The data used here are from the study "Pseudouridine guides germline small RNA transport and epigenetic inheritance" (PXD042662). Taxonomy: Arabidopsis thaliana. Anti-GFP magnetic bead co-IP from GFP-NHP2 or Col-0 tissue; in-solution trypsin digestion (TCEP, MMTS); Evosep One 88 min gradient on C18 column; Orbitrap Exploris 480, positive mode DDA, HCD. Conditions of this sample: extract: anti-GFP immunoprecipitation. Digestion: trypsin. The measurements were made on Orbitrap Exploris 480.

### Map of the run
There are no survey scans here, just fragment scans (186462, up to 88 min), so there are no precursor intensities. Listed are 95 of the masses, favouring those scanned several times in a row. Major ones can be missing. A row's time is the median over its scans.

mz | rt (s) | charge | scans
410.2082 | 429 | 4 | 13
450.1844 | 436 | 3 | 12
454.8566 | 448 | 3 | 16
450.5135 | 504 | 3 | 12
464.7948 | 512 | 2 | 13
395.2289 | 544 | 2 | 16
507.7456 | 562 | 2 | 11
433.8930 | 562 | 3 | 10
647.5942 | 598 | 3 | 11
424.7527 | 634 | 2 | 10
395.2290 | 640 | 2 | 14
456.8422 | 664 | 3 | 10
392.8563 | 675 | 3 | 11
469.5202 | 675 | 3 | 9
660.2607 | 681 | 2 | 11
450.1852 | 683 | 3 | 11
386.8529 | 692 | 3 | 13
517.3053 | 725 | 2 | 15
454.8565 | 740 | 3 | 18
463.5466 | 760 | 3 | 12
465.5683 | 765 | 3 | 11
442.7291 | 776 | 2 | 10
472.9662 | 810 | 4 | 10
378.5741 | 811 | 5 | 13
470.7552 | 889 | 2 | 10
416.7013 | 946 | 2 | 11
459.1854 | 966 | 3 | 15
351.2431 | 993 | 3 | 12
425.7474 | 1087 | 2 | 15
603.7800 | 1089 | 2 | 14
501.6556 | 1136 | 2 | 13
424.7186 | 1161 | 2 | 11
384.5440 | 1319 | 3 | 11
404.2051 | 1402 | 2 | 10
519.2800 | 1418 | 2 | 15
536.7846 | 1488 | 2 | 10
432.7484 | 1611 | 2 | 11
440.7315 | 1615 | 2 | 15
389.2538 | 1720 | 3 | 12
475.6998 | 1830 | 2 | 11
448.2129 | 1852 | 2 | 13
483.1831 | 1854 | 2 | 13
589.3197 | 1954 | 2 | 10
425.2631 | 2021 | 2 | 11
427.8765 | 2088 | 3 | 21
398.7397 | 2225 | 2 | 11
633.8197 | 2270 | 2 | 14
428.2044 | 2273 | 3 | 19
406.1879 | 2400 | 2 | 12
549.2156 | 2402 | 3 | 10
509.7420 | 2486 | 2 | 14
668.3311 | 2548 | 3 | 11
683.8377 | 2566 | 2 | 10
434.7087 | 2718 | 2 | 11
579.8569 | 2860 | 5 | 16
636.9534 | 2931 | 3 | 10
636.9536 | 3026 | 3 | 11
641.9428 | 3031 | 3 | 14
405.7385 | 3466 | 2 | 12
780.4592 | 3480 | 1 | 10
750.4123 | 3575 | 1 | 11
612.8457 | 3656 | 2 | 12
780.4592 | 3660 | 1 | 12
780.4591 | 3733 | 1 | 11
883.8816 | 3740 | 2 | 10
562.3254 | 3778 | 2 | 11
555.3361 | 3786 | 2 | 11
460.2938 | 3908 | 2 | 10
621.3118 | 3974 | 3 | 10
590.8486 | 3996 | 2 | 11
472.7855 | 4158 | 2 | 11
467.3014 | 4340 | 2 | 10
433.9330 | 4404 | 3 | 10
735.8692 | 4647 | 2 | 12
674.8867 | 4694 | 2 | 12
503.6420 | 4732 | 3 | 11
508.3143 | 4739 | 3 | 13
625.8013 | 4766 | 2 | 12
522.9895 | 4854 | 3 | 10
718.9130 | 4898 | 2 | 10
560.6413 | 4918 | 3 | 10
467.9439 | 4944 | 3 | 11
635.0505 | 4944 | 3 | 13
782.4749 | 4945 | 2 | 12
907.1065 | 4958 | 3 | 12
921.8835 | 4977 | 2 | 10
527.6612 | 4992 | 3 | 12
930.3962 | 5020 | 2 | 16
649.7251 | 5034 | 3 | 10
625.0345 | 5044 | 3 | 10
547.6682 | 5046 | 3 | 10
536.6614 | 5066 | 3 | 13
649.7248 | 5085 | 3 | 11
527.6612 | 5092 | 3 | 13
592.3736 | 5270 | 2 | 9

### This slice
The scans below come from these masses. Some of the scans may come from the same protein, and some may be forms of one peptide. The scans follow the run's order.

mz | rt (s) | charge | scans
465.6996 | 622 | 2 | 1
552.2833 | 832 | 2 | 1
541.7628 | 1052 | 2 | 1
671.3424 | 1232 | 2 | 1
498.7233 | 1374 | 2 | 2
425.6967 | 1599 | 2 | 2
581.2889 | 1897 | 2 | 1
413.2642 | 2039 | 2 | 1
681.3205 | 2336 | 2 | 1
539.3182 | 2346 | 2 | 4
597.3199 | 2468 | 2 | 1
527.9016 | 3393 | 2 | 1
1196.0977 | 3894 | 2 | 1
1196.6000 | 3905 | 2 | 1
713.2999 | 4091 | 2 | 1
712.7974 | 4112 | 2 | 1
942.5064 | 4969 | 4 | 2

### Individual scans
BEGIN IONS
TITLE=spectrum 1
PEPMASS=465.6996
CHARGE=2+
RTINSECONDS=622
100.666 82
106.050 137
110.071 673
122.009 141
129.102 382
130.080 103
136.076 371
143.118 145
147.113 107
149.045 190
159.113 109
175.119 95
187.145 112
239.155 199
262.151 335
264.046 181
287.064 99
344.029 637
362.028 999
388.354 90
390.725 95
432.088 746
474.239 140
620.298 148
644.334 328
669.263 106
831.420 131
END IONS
Explained peaks:
175.119	y1
262.151	y2
474.239	y4
644.334	y6
287.064	b2
122.009	a1
110.071	immonium H
Peptide matches:
- C(mmts)HGIPDSR [strong, 95%]
From: Methionine aminopeptidase 1B, chloroplastic (MAP1B, Q9FV52) (or a close relative)

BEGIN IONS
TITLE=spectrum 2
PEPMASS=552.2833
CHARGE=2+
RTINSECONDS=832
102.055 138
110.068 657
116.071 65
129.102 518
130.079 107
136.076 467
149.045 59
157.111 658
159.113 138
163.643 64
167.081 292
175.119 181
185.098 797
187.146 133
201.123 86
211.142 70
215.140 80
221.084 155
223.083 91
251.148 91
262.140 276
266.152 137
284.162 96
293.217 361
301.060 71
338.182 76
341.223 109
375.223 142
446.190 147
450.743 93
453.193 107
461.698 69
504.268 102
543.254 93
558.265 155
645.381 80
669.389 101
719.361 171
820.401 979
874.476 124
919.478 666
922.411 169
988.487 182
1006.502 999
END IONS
Explained peaks:
262.140	y2
375.223	y3
504.268	y4
719.361	y6
820.401	y7
919.478	y8
1006.502	y9
284.162	b3
129.102	y1-H2O
988.487	y9-H2O
167.081	b2-H2O
266.152	b3-H2O
446.190	int(TTNE)
102.055	immonium E
Peptide matches:
- PSVTTNEIDK [very strong, 99%]
From: Methionine aminopeptidase 1B, chloroplastic (MAP1B, Q9FV52)

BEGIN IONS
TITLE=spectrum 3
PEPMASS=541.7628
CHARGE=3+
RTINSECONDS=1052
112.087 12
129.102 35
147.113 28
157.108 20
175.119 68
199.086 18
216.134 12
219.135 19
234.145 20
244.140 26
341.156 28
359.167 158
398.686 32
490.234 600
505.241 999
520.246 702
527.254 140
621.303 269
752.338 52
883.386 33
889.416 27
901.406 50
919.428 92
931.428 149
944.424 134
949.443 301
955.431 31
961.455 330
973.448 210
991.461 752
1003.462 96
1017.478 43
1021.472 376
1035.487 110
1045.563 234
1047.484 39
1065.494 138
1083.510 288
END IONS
Explained peaks: no ion series assigned
Peptide matches: no confident match

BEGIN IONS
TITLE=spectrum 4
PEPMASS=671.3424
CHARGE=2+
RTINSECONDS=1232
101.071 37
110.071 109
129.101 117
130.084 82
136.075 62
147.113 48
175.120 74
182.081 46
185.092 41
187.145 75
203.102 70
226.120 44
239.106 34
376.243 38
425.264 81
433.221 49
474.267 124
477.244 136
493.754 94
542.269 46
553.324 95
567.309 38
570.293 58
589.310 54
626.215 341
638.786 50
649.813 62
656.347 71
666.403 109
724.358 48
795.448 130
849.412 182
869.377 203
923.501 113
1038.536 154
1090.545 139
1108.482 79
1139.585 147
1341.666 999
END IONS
Explained peaks:
175.120	y1
425.264	y3
553.324	y4
666.403	y5
795.448	y6
923.501	y7
1038.536	y8
1139.585	y9
570.293	y9²⁺
203.102	b2
185.092	b2-H2O
101.071	immonium Q
110.071	immonium H
Peptide matches:
- TTTDQELQHLR [very strong, 99%]
From: Eukaryotic translation initiation factor 6-2 (EIF6-2, Q9M060)

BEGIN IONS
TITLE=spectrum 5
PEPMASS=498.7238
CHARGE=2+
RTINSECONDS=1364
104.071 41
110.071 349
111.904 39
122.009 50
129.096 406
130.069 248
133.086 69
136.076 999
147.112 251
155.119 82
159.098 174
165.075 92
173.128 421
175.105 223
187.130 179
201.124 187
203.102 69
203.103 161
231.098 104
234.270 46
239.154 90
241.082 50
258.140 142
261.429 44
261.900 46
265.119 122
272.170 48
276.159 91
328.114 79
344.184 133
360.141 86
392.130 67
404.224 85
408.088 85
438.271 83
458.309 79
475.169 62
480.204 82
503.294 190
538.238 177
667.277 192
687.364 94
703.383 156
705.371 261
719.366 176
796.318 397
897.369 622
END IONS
Explained peaks:
147.112	y1
276.159	y2
538.238	y4
667.277	y5
796.318	y6
897.369	y7
201.124	b2
258.140	y2-H2O
173.128	a2
360.141	int(TEE)
392.130	int(EC(mmts)L)
408.088	int(EEC(mmts))
Peptide matches:
- VTEEC(mmts)LEK [very strong, 99%]
From: a variant or close relative of Methionine aminopeptidase 1B, chloroplastic (MAP1B, Q9FV52)

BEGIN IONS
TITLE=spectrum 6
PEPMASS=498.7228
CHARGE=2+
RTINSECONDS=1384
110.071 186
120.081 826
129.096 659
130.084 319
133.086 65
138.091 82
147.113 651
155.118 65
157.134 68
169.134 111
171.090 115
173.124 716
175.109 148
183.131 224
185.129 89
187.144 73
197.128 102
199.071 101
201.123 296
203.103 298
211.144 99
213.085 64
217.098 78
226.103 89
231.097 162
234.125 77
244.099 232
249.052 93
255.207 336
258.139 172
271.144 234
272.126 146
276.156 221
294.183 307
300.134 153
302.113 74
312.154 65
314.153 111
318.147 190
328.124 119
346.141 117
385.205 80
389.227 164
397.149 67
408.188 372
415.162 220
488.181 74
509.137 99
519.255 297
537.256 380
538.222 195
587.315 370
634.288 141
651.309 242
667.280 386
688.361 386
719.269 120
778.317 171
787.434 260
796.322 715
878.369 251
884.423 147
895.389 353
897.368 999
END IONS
The same precursor as scan 5 and at about the same time. The peaks in common include that scan's b2, y1, y2, y5, y6 and y7.
Explained peaks:
147.113	y1
276.156	y2
667.280	y5
796.322	y6
897.368	y7
201.123	b2
130.084	y1-NH3
778.317	y6-H2O
312.154	b3-H2O
509.137	int(TEEC(mmts))
Peptide matches:
- VTEEC(mmts)LEK [very strong, 98%]
From: a variant or close relative of Methionine aminopeptidase 1B, chloroplastic (MAP1B, Q9FV52)

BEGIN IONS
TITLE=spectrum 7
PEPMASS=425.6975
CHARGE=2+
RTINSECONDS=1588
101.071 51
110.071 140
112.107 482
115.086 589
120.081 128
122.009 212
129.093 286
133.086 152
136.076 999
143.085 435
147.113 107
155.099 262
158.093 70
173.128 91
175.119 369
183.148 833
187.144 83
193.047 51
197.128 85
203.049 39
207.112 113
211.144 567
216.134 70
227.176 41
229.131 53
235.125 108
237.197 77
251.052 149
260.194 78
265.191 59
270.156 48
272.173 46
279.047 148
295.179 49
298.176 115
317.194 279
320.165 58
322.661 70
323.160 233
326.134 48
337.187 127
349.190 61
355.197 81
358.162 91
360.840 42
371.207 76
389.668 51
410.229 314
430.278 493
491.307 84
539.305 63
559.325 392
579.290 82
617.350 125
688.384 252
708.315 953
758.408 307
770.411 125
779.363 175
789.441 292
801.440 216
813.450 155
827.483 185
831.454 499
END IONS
Explained peaks:
175.119	y1
317.194	y3
430.278	y4
559.325	y5
708.315	y6
779.363	y7
158.093	y1-NH3
229.131	y2-NH3
115.086	a2
Peptide matches:
- AAC(mmts)ELAAR [very strong, 99%]
From: Methionine aminopeptidase 1B, chloroplastic (MAP1B, Q9FV52)

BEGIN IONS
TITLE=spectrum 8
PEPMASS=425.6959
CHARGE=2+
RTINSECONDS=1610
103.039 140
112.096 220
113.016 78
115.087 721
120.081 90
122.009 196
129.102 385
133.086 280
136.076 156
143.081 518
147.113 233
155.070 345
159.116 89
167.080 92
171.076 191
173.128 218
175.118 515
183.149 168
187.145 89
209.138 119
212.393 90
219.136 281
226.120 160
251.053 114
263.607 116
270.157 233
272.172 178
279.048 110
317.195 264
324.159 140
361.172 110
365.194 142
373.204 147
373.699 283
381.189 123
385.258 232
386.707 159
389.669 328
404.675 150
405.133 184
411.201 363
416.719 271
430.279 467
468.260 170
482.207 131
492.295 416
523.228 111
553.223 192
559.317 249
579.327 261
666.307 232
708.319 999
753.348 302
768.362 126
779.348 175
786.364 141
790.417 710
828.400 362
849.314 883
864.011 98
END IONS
The same precursor as scan 7 and at about the same time. Shared peaks include scan 7's y1, y3, y4, y5, y6 and y7.
Explained peaks:
175.118	y1
317.195	y3
430.279	y4
559.317	y5
708.319	y6
779.348	y7
143.081	b2
115.087	a2
Peptide matches:
- AAC(mmts)ELAAR [strong, 90%]
From: Methionine aminopeptidase 1B, chloroplastic (MAP1B, Q9FV52)

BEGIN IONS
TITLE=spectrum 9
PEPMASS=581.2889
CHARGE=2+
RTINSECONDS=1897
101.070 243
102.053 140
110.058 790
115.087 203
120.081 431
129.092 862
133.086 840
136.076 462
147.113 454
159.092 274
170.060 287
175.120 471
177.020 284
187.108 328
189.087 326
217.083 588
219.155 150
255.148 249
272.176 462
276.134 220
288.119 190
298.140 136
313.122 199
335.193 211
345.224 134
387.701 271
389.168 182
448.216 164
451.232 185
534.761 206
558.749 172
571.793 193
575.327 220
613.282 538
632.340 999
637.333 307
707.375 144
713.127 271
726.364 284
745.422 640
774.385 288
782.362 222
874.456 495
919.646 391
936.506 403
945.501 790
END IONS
Explained peaks:
175.120	y1
632.340	y6
745.422	y7
874.456	y8
945.501	y9
217.083	b2
288.119	b3
189.087	a2
Peptide matches:
- SEAELGDALTR [moderate, 80%]
- other [very weak, 20%]
From: 26S proteasome non-ATPase regulatory subunit 2 homolog A (RPN1A, Q9SIV2), if the peptide is right

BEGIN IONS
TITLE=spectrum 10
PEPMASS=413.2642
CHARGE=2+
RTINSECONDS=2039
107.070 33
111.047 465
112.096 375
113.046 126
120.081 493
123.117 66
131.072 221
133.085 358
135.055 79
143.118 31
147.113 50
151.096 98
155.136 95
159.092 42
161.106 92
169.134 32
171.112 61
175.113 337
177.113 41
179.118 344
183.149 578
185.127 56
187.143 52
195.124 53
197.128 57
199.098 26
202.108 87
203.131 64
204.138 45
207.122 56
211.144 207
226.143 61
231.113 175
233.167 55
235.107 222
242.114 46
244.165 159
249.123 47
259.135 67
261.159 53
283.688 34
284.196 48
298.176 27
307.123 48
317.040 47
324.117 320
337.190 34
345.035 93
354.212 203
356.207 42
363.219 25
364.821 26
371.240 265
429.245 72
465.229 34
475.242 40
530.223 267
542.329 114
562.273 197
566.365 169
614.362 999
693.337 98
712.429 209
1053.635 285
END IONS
Explained peaks:
147.113	y1
244.165	y2
429.245	y4
542.329	y5
712.429	y7
171.112	b2
284.196	b3
354.212	y3-H2O
143.118	a2
Peptide matches:
- LGLLGQPK [strong, 90%]
From: Aspartyl protease AED3 (AED3, O04496)

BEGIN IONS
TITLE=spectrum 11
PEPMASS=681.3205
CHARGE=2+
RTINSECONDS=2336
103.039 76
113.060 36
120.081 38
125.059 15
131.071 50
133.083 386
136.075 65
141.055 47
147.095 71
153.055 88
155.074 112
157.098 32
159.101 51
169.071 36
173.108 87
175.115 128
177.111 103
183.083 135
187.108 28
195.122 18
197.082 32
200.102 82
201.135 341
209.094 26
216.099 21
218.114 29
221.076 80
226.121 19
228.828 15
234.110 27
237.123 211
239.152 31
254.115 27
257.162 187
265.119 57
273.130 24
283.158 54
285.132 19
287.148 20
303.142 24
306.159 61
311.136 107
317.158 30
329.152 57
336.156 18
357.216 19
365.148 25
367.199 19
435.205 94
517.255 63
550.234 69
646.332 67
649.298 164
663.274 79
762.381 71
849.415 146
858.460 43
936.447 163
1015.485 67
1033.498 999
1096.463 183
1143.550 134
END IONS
Explained peaks:
306.159	y2
435.205	y3
550.234	y4
649.298	y5
762.381	y6
849.415	y7
936.447	y8
1033.498	y9
517.255	y9²⁺
329.152	b3
1015.485	y9-H2O
1143.550	y10-H2O
311.136	b3-H2O
Peptide matches:
- EAQPSSIVDEMR [very strong, 99%]
From: Eukaryotic translation initiation factor 6-2 (EIF6-2, Q9M060)

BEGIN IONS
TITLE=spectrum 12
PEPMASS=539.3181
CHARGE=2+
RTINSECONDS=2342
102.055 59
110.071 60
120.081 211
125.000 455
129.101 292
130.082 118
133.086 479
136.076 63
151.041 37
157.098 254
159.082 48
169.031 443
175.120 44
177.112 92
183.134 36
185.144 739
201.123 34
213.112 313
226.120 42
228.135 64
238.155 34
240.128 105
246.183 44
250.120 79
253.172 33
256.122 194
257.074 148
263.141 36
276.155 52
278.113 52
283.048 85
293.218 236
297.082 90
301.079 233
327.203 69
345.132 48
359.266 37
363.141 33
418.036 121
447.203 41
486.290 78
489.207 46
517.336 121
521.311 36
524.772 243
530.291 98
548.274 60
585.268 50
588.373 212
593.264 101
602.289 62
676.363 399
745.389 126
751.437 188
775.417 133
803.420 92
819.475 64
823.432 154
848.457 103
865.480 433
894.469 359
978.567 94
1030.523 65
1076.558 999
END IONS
Explained peaks:
246.183	y2
359.266	y3
517.336	y5
588.373	y6
751.437	y7
865.480	y8
978.567	y9
327.203	b3
129.101	y1-H2O
848.457	y8-NH3
136.076	immonium Y
Peptide matches:
- VLNYAGTLVK [strong, 90%]
From: Methionine aminopeptidase 1B, chloroplastic (MAP1B, Q9FV52)

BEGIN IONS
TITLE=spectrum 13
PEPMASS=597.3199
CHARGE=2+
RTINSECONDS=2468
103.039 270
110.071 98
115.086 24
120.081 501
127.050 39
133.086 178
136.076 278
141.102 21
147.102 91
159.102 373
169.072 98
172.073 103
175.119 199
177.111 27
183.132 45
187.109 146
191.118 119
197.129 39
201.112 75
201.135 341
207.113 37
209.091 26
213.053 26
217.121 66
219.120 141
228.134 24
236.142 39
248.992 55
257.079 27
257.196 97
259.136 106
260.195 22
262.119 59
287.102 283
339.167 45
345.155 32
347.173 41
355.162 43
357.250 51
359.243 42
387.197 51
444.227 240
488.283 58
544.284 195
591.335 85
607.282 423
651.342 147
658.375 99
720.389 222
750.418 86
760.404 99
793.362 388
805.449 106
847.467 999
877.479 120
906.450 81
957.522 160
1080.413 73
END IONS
Explained peaks:
175.119	y1
359.243	y3
488.283	y4
651.342	y5
750.418	y6
847.467	y7
347.173	b3
444.227	b4
906.450	b8
957.522	y8-H2O
191.118	a2
120.081	immonium F
136.076	immonium Y
Peptide matches:
- FAQPVYEAIR [very strong, 99%]
From: Aspartyl protease AED3 (AED3, O04496)

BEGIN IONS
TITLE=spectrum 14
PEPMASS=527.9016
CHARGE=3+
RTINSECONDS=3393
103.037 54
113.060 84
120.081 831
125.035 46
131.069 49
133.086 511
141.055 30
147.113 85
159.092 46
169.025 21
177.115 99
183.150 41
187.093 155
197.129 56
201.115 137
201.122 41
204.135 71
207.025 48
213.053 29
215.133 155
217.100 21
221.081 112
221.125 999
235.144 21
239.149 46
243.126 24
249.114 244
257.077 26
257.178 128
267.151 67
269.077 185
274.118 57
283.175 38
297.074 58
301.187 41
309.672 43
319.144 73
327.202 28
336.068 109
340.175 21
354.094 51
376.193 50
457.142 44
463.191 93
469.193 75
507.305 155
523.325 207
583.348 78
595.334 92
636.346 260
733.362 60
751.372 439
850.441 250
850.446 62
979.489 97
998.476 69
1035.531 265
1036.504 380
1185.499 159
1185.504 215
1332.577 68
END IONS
Explained peaks:
507.305	y4
636.346	y5
751.372	y6
376.193	y6²⁺
850.441	y7
979.489	y8
1036.504	y9
1185.504	y10
1332.577	y11
309.672	y5-H2O²⁺
733.362	y6-H2O
221.125	a2
207.025	int(C(mmts)G)
269.077	int(FC(mmts)-CO)
297.074	int(FC(mmts))
336.068	int(C(mmts)GE)
354.094	int(FC(mmts)G)
120.081	immonium F
Peptide matches:
- TFFC(mmts)GEVDEGFKR with an M+1 precursor [very strong, 99%]
From: Methionine aminopeptidase 1B, chloroplastic (MAP1B, Q9FV52)

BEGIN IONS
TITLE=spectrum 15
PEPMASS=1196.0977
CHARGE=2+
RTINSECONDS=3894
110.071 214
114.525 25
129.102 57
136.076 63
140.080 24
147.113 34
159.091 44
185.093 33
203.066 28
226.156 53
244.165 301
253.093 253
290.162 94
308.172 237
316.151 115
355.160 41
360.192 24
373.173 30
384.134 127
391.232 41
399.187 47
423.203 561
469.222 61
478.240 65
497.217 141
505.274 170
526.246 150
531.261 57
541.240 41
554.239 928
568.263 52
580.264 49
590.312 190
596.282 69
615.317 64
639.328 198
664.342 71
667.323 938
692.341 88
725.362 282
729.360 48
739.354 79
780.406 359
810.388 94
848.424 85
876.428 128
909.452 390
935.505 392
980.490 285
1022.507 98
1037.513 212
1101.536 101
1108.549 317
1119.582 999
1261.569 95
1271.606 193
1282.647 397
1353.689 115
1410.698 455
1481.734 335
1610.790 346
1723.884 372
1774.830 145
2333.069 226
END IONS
Explained peaks:
147.113	y1
244.165	y2
391.232	y3
505.274	y5
725.362	y7
935.505	y9
1119.582	y11
1282.647	y12
1353.689	y13
1410.698	y14
1481.734	y15
1610.790	y16
1723.884	y17
308.172	b3
423.203	b4
554.239	b5
667.323	b6
780.406	b7
909.452	b8
980.490	b9
1037.513	b10
1108.549	b11
1271.606	b12
129.102	y1-H2O
226.156	y2-H2O
1101.536	y21-H2O²⁺
290.162	b3-H2O
526.246	a5
639.328	a6
185.093	int(PS)
253.093	int(HD)
384.134	int(HDM)
497.217	int(HDMI)
615.317	int(PSPLGY)
110.071	immonium H
136.076	immonium Y
Peptide matches:
- AVHDMIIEAGAYPSPLGYGGFPK with an M+1 precursor [very strong, 99%]
From: Methionine aminopeptidase 1B, chloroplastic (MAP1B, Q9FV52)

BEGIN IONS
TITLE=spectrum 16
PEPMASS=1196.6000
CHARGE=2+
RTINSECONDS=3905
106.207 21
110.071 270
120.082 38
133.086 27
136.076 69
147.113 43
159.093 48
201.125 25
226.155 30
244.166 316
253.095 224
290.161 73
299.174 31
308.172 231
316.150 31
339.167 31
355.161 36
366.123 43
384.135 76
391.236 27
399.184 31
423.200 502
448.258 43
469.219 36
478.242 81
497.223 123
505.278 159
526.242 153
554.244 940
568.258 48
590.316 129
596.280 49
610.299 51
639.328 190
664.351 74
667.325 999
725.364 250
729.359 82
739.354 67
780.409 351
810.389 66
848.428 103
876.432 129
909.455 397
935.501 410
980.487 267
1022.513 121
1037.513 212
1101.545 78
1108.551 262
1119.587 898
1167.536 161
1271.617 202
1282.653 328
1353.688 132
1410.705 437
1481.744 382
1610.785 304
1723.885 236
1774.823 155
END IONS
Explained peaks:
147.113	y1
244.166	y2
391.236	y3
448.258	y4
505.278	y5
725.364	y7
935.501	y9
1119.587	y11
1282.653	y12
1353.688	y13
1410.705	y14
1481.744	y15
1610.785	y16
1723.885	y17
308.172	b3
423.200	b4
554.244	b5
667.325	b6
780.409	b7
909.455	b8
980.487	b9
1037.513	b10
1108.551	b11
1271.617	b12
226.155	y2-H2O
1101.545	y21-H2O²⁺
290.161	b3-H2O
526.242	a5
639.328	a6
253.095	int(HD)
384.135	int(HDM)
110.071	immonium H
120.082	immonium F
136.076	immonium Y
Peptide matches:
- AVHDMIIEAGAYPSPLGYGGFPK with an M+2 precursor [very strong, 99%]
From: Methionine aminopeptidase 1B, chloroplastic (MAP1B, Q9FV52)

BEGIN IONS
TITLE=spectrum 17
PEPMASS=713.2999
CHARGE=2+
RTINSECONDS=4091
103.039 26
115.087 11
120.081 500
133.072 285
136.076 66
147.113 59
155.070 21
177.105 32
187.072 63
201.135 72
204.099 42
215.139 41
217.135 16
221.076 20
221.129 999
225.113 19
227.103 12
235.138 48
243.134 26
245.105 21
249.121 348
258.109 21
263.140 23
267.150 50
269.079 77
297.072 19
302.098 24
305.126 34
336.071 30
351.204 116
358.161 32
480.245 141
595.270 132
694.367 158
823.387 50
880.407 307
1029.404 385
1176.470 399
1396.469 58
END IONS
Explained peaks:
147.113	y1
351.204	y3
480.245	y4
595.270	y5
823.387	y7
880.407	y8
1029.404	y9
1176.470	y10
249.121	b2
221.129	a2
187.072	int(GE)
269.079	int(FC(mmts)-CO)
297.072	int(FC(mmts))
302.098	int(DEG)
336.071	int(C(mmts)GE)
120.081	immonium F
Peptide matches:
- TFFC(mmts)GEVDEGFK with an M+1 precursor [very strong, 99%]
From: Methionine aminopeptidase 1B, chloroplastic (MAP1B, Q9FV52)

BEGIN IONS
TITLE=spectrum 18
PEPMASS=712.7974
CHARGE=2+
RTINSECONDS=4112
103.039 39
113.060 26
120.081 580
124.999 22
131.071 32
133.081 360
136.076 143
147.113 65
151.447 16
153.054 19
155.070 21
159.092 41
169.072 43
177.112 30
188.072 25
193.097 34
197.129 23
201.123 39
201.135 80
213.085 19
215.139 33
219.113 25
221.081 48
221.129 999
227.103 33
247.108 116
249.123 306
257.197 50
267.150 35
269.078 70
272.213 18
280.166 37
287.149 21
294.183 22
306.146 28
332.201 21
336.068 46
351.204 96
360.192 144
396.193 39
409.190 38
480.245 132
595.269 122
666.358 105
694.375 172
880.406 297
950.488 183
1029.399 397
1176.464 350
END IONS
Explained peaks:
147.113	y1
294.183	y2
351.204	y3
480.245	y4
595.269	y5
880.406	y8
1029.399	y9
1176.464	y10
249.123	b2
396.193	b3
221.129	a2
336.068	int(C(mmts)GE)
120.081	immonium F
Peptide matches:
- TFFC(mmts)GEVDEGFK [very strong, 99%]
From: Methionine aminopeptidase 1B, chloroplastic (MAP1B, Q9FV52)

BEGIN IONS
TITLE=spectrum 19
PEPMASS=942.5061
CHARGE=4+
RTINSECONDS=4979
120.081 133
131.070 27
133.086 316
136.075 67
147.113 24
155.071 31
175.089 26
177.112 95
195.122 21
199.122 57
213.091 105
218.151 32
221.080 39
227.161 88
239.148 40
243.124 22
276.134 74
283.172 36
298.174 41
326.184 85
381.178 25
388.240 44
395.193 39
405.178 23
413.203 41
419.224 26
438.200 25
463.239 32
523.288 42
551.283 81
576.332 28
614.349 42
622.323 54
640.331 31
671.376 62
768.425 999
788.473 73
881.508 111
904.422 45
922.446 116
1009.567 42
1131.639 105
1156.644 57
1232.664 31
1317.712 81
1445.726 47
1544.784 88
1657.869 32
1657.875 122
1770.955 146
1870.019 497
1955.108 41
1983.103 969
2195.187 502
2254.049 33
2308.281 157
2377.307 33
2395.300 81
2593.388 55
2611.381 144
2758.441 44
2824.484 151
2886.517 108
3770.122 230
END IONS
Explained peaks:
147.113	y1
218.151	y2
614.349	y6
671.376	y7
768.425	y8
881.508	y9
1009.567	y10
1156.644	y11
788.473	b7
1770.955	b16
1870.019	b17
1983.103	b18
2195.187	b20
2308.281	b21
2395.300	b22
2611.381	b24
2758.441	b25
2886.517	b26
2377.307	b22-H2O
1232.664	b23-H2O²⁺
2593.388	b24-H2O
1955.108	a18
276.134	int(FQ)
381.178	int(PGPE)
405.178	int(EFQ)
413.203	int(PDIS)
438.200	int(PGPEG)
551.283	int(PGPEGI)
120.081	immonium F
136.075	immonium Y
Peptide matches:
- LLVPDHIPRPPYVESGVLPDISSEFQIPGPEGIAK [strong, 90%]
From: Methionine aminopeptidase 1B, chloroplastic (MAP1B, Q9FV52)

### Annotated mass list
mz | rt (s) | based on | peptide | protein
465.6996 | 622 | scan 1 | C(mmts)HGIPDSR | MAP1B (or a close relative)
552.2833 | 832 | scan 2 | PSVTTNEIDK | MAP1B
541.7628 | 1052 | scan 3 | unlabelled | -
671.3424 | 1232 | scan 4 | TTTDQELQHLR | EIF6-2
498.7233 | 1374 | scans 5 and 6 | VTEEC(mmts)LEK | a variant or close relative of MAP1B
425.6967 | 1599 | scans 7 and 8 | AAC(mmts)ELAAR | MAP1B
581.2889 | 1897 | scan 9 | SEAELGDALTR (uncertain) | RPN1A, if the peptide is right
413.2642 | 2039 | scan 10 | LGLLGQPK | AED3
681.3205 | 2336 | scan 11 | EAQPSSIVDEMR | EIF6-2
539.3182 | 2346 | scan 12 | VLNYAGTLVK | MAP1B
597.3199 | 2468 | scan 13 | FAQPVYEAIR | AED3
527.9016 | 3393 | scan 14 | TFFC(mmts)GEVDEGFKR with an M+1 precursor | MAP1B
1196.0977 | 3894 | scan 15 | AVHDMIIEAGAYPSPLGYGGFPK with an M+1 precursor | MAP1B
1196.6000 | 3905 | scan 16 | AVHDMIIEAGAYPSPLGYGGFPK with an M+2 precursor | MAP1B
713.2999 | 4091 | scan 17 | TFFC(mmts)GEVDEGFK with an M+1 precursor | MAP1B
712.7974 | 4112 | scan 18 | TFFC(mmts)GEVDEGFK | MAP1B
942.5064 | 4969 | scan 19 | LLVPDHIPRPPYVESGVLPDISSEFQIPGPEGIAK | MAP1B

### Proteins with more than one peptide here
- Scans 1, 2, 5, 6, 7, 8, 12, 14, 15, 16, 17, 18 and 19: 9 peptides of Methionine aminopeptidase 1B, chloroplastic (MAP1B, Q9FV52) or of its close relatives.
- Scans 4 and 11: 2 peptides of Eukaryotic translation initiation factor 6-2 (EIF6-2, Q9M060). These scans cover residues 75-85 and 226-237 of its 245 residues.
- Scans 10 and 13: 2 peptides of Aspartyl protease AED3 (AED3, O04496). These scans cover residues 270-277 and 336-345 of its 449 residues.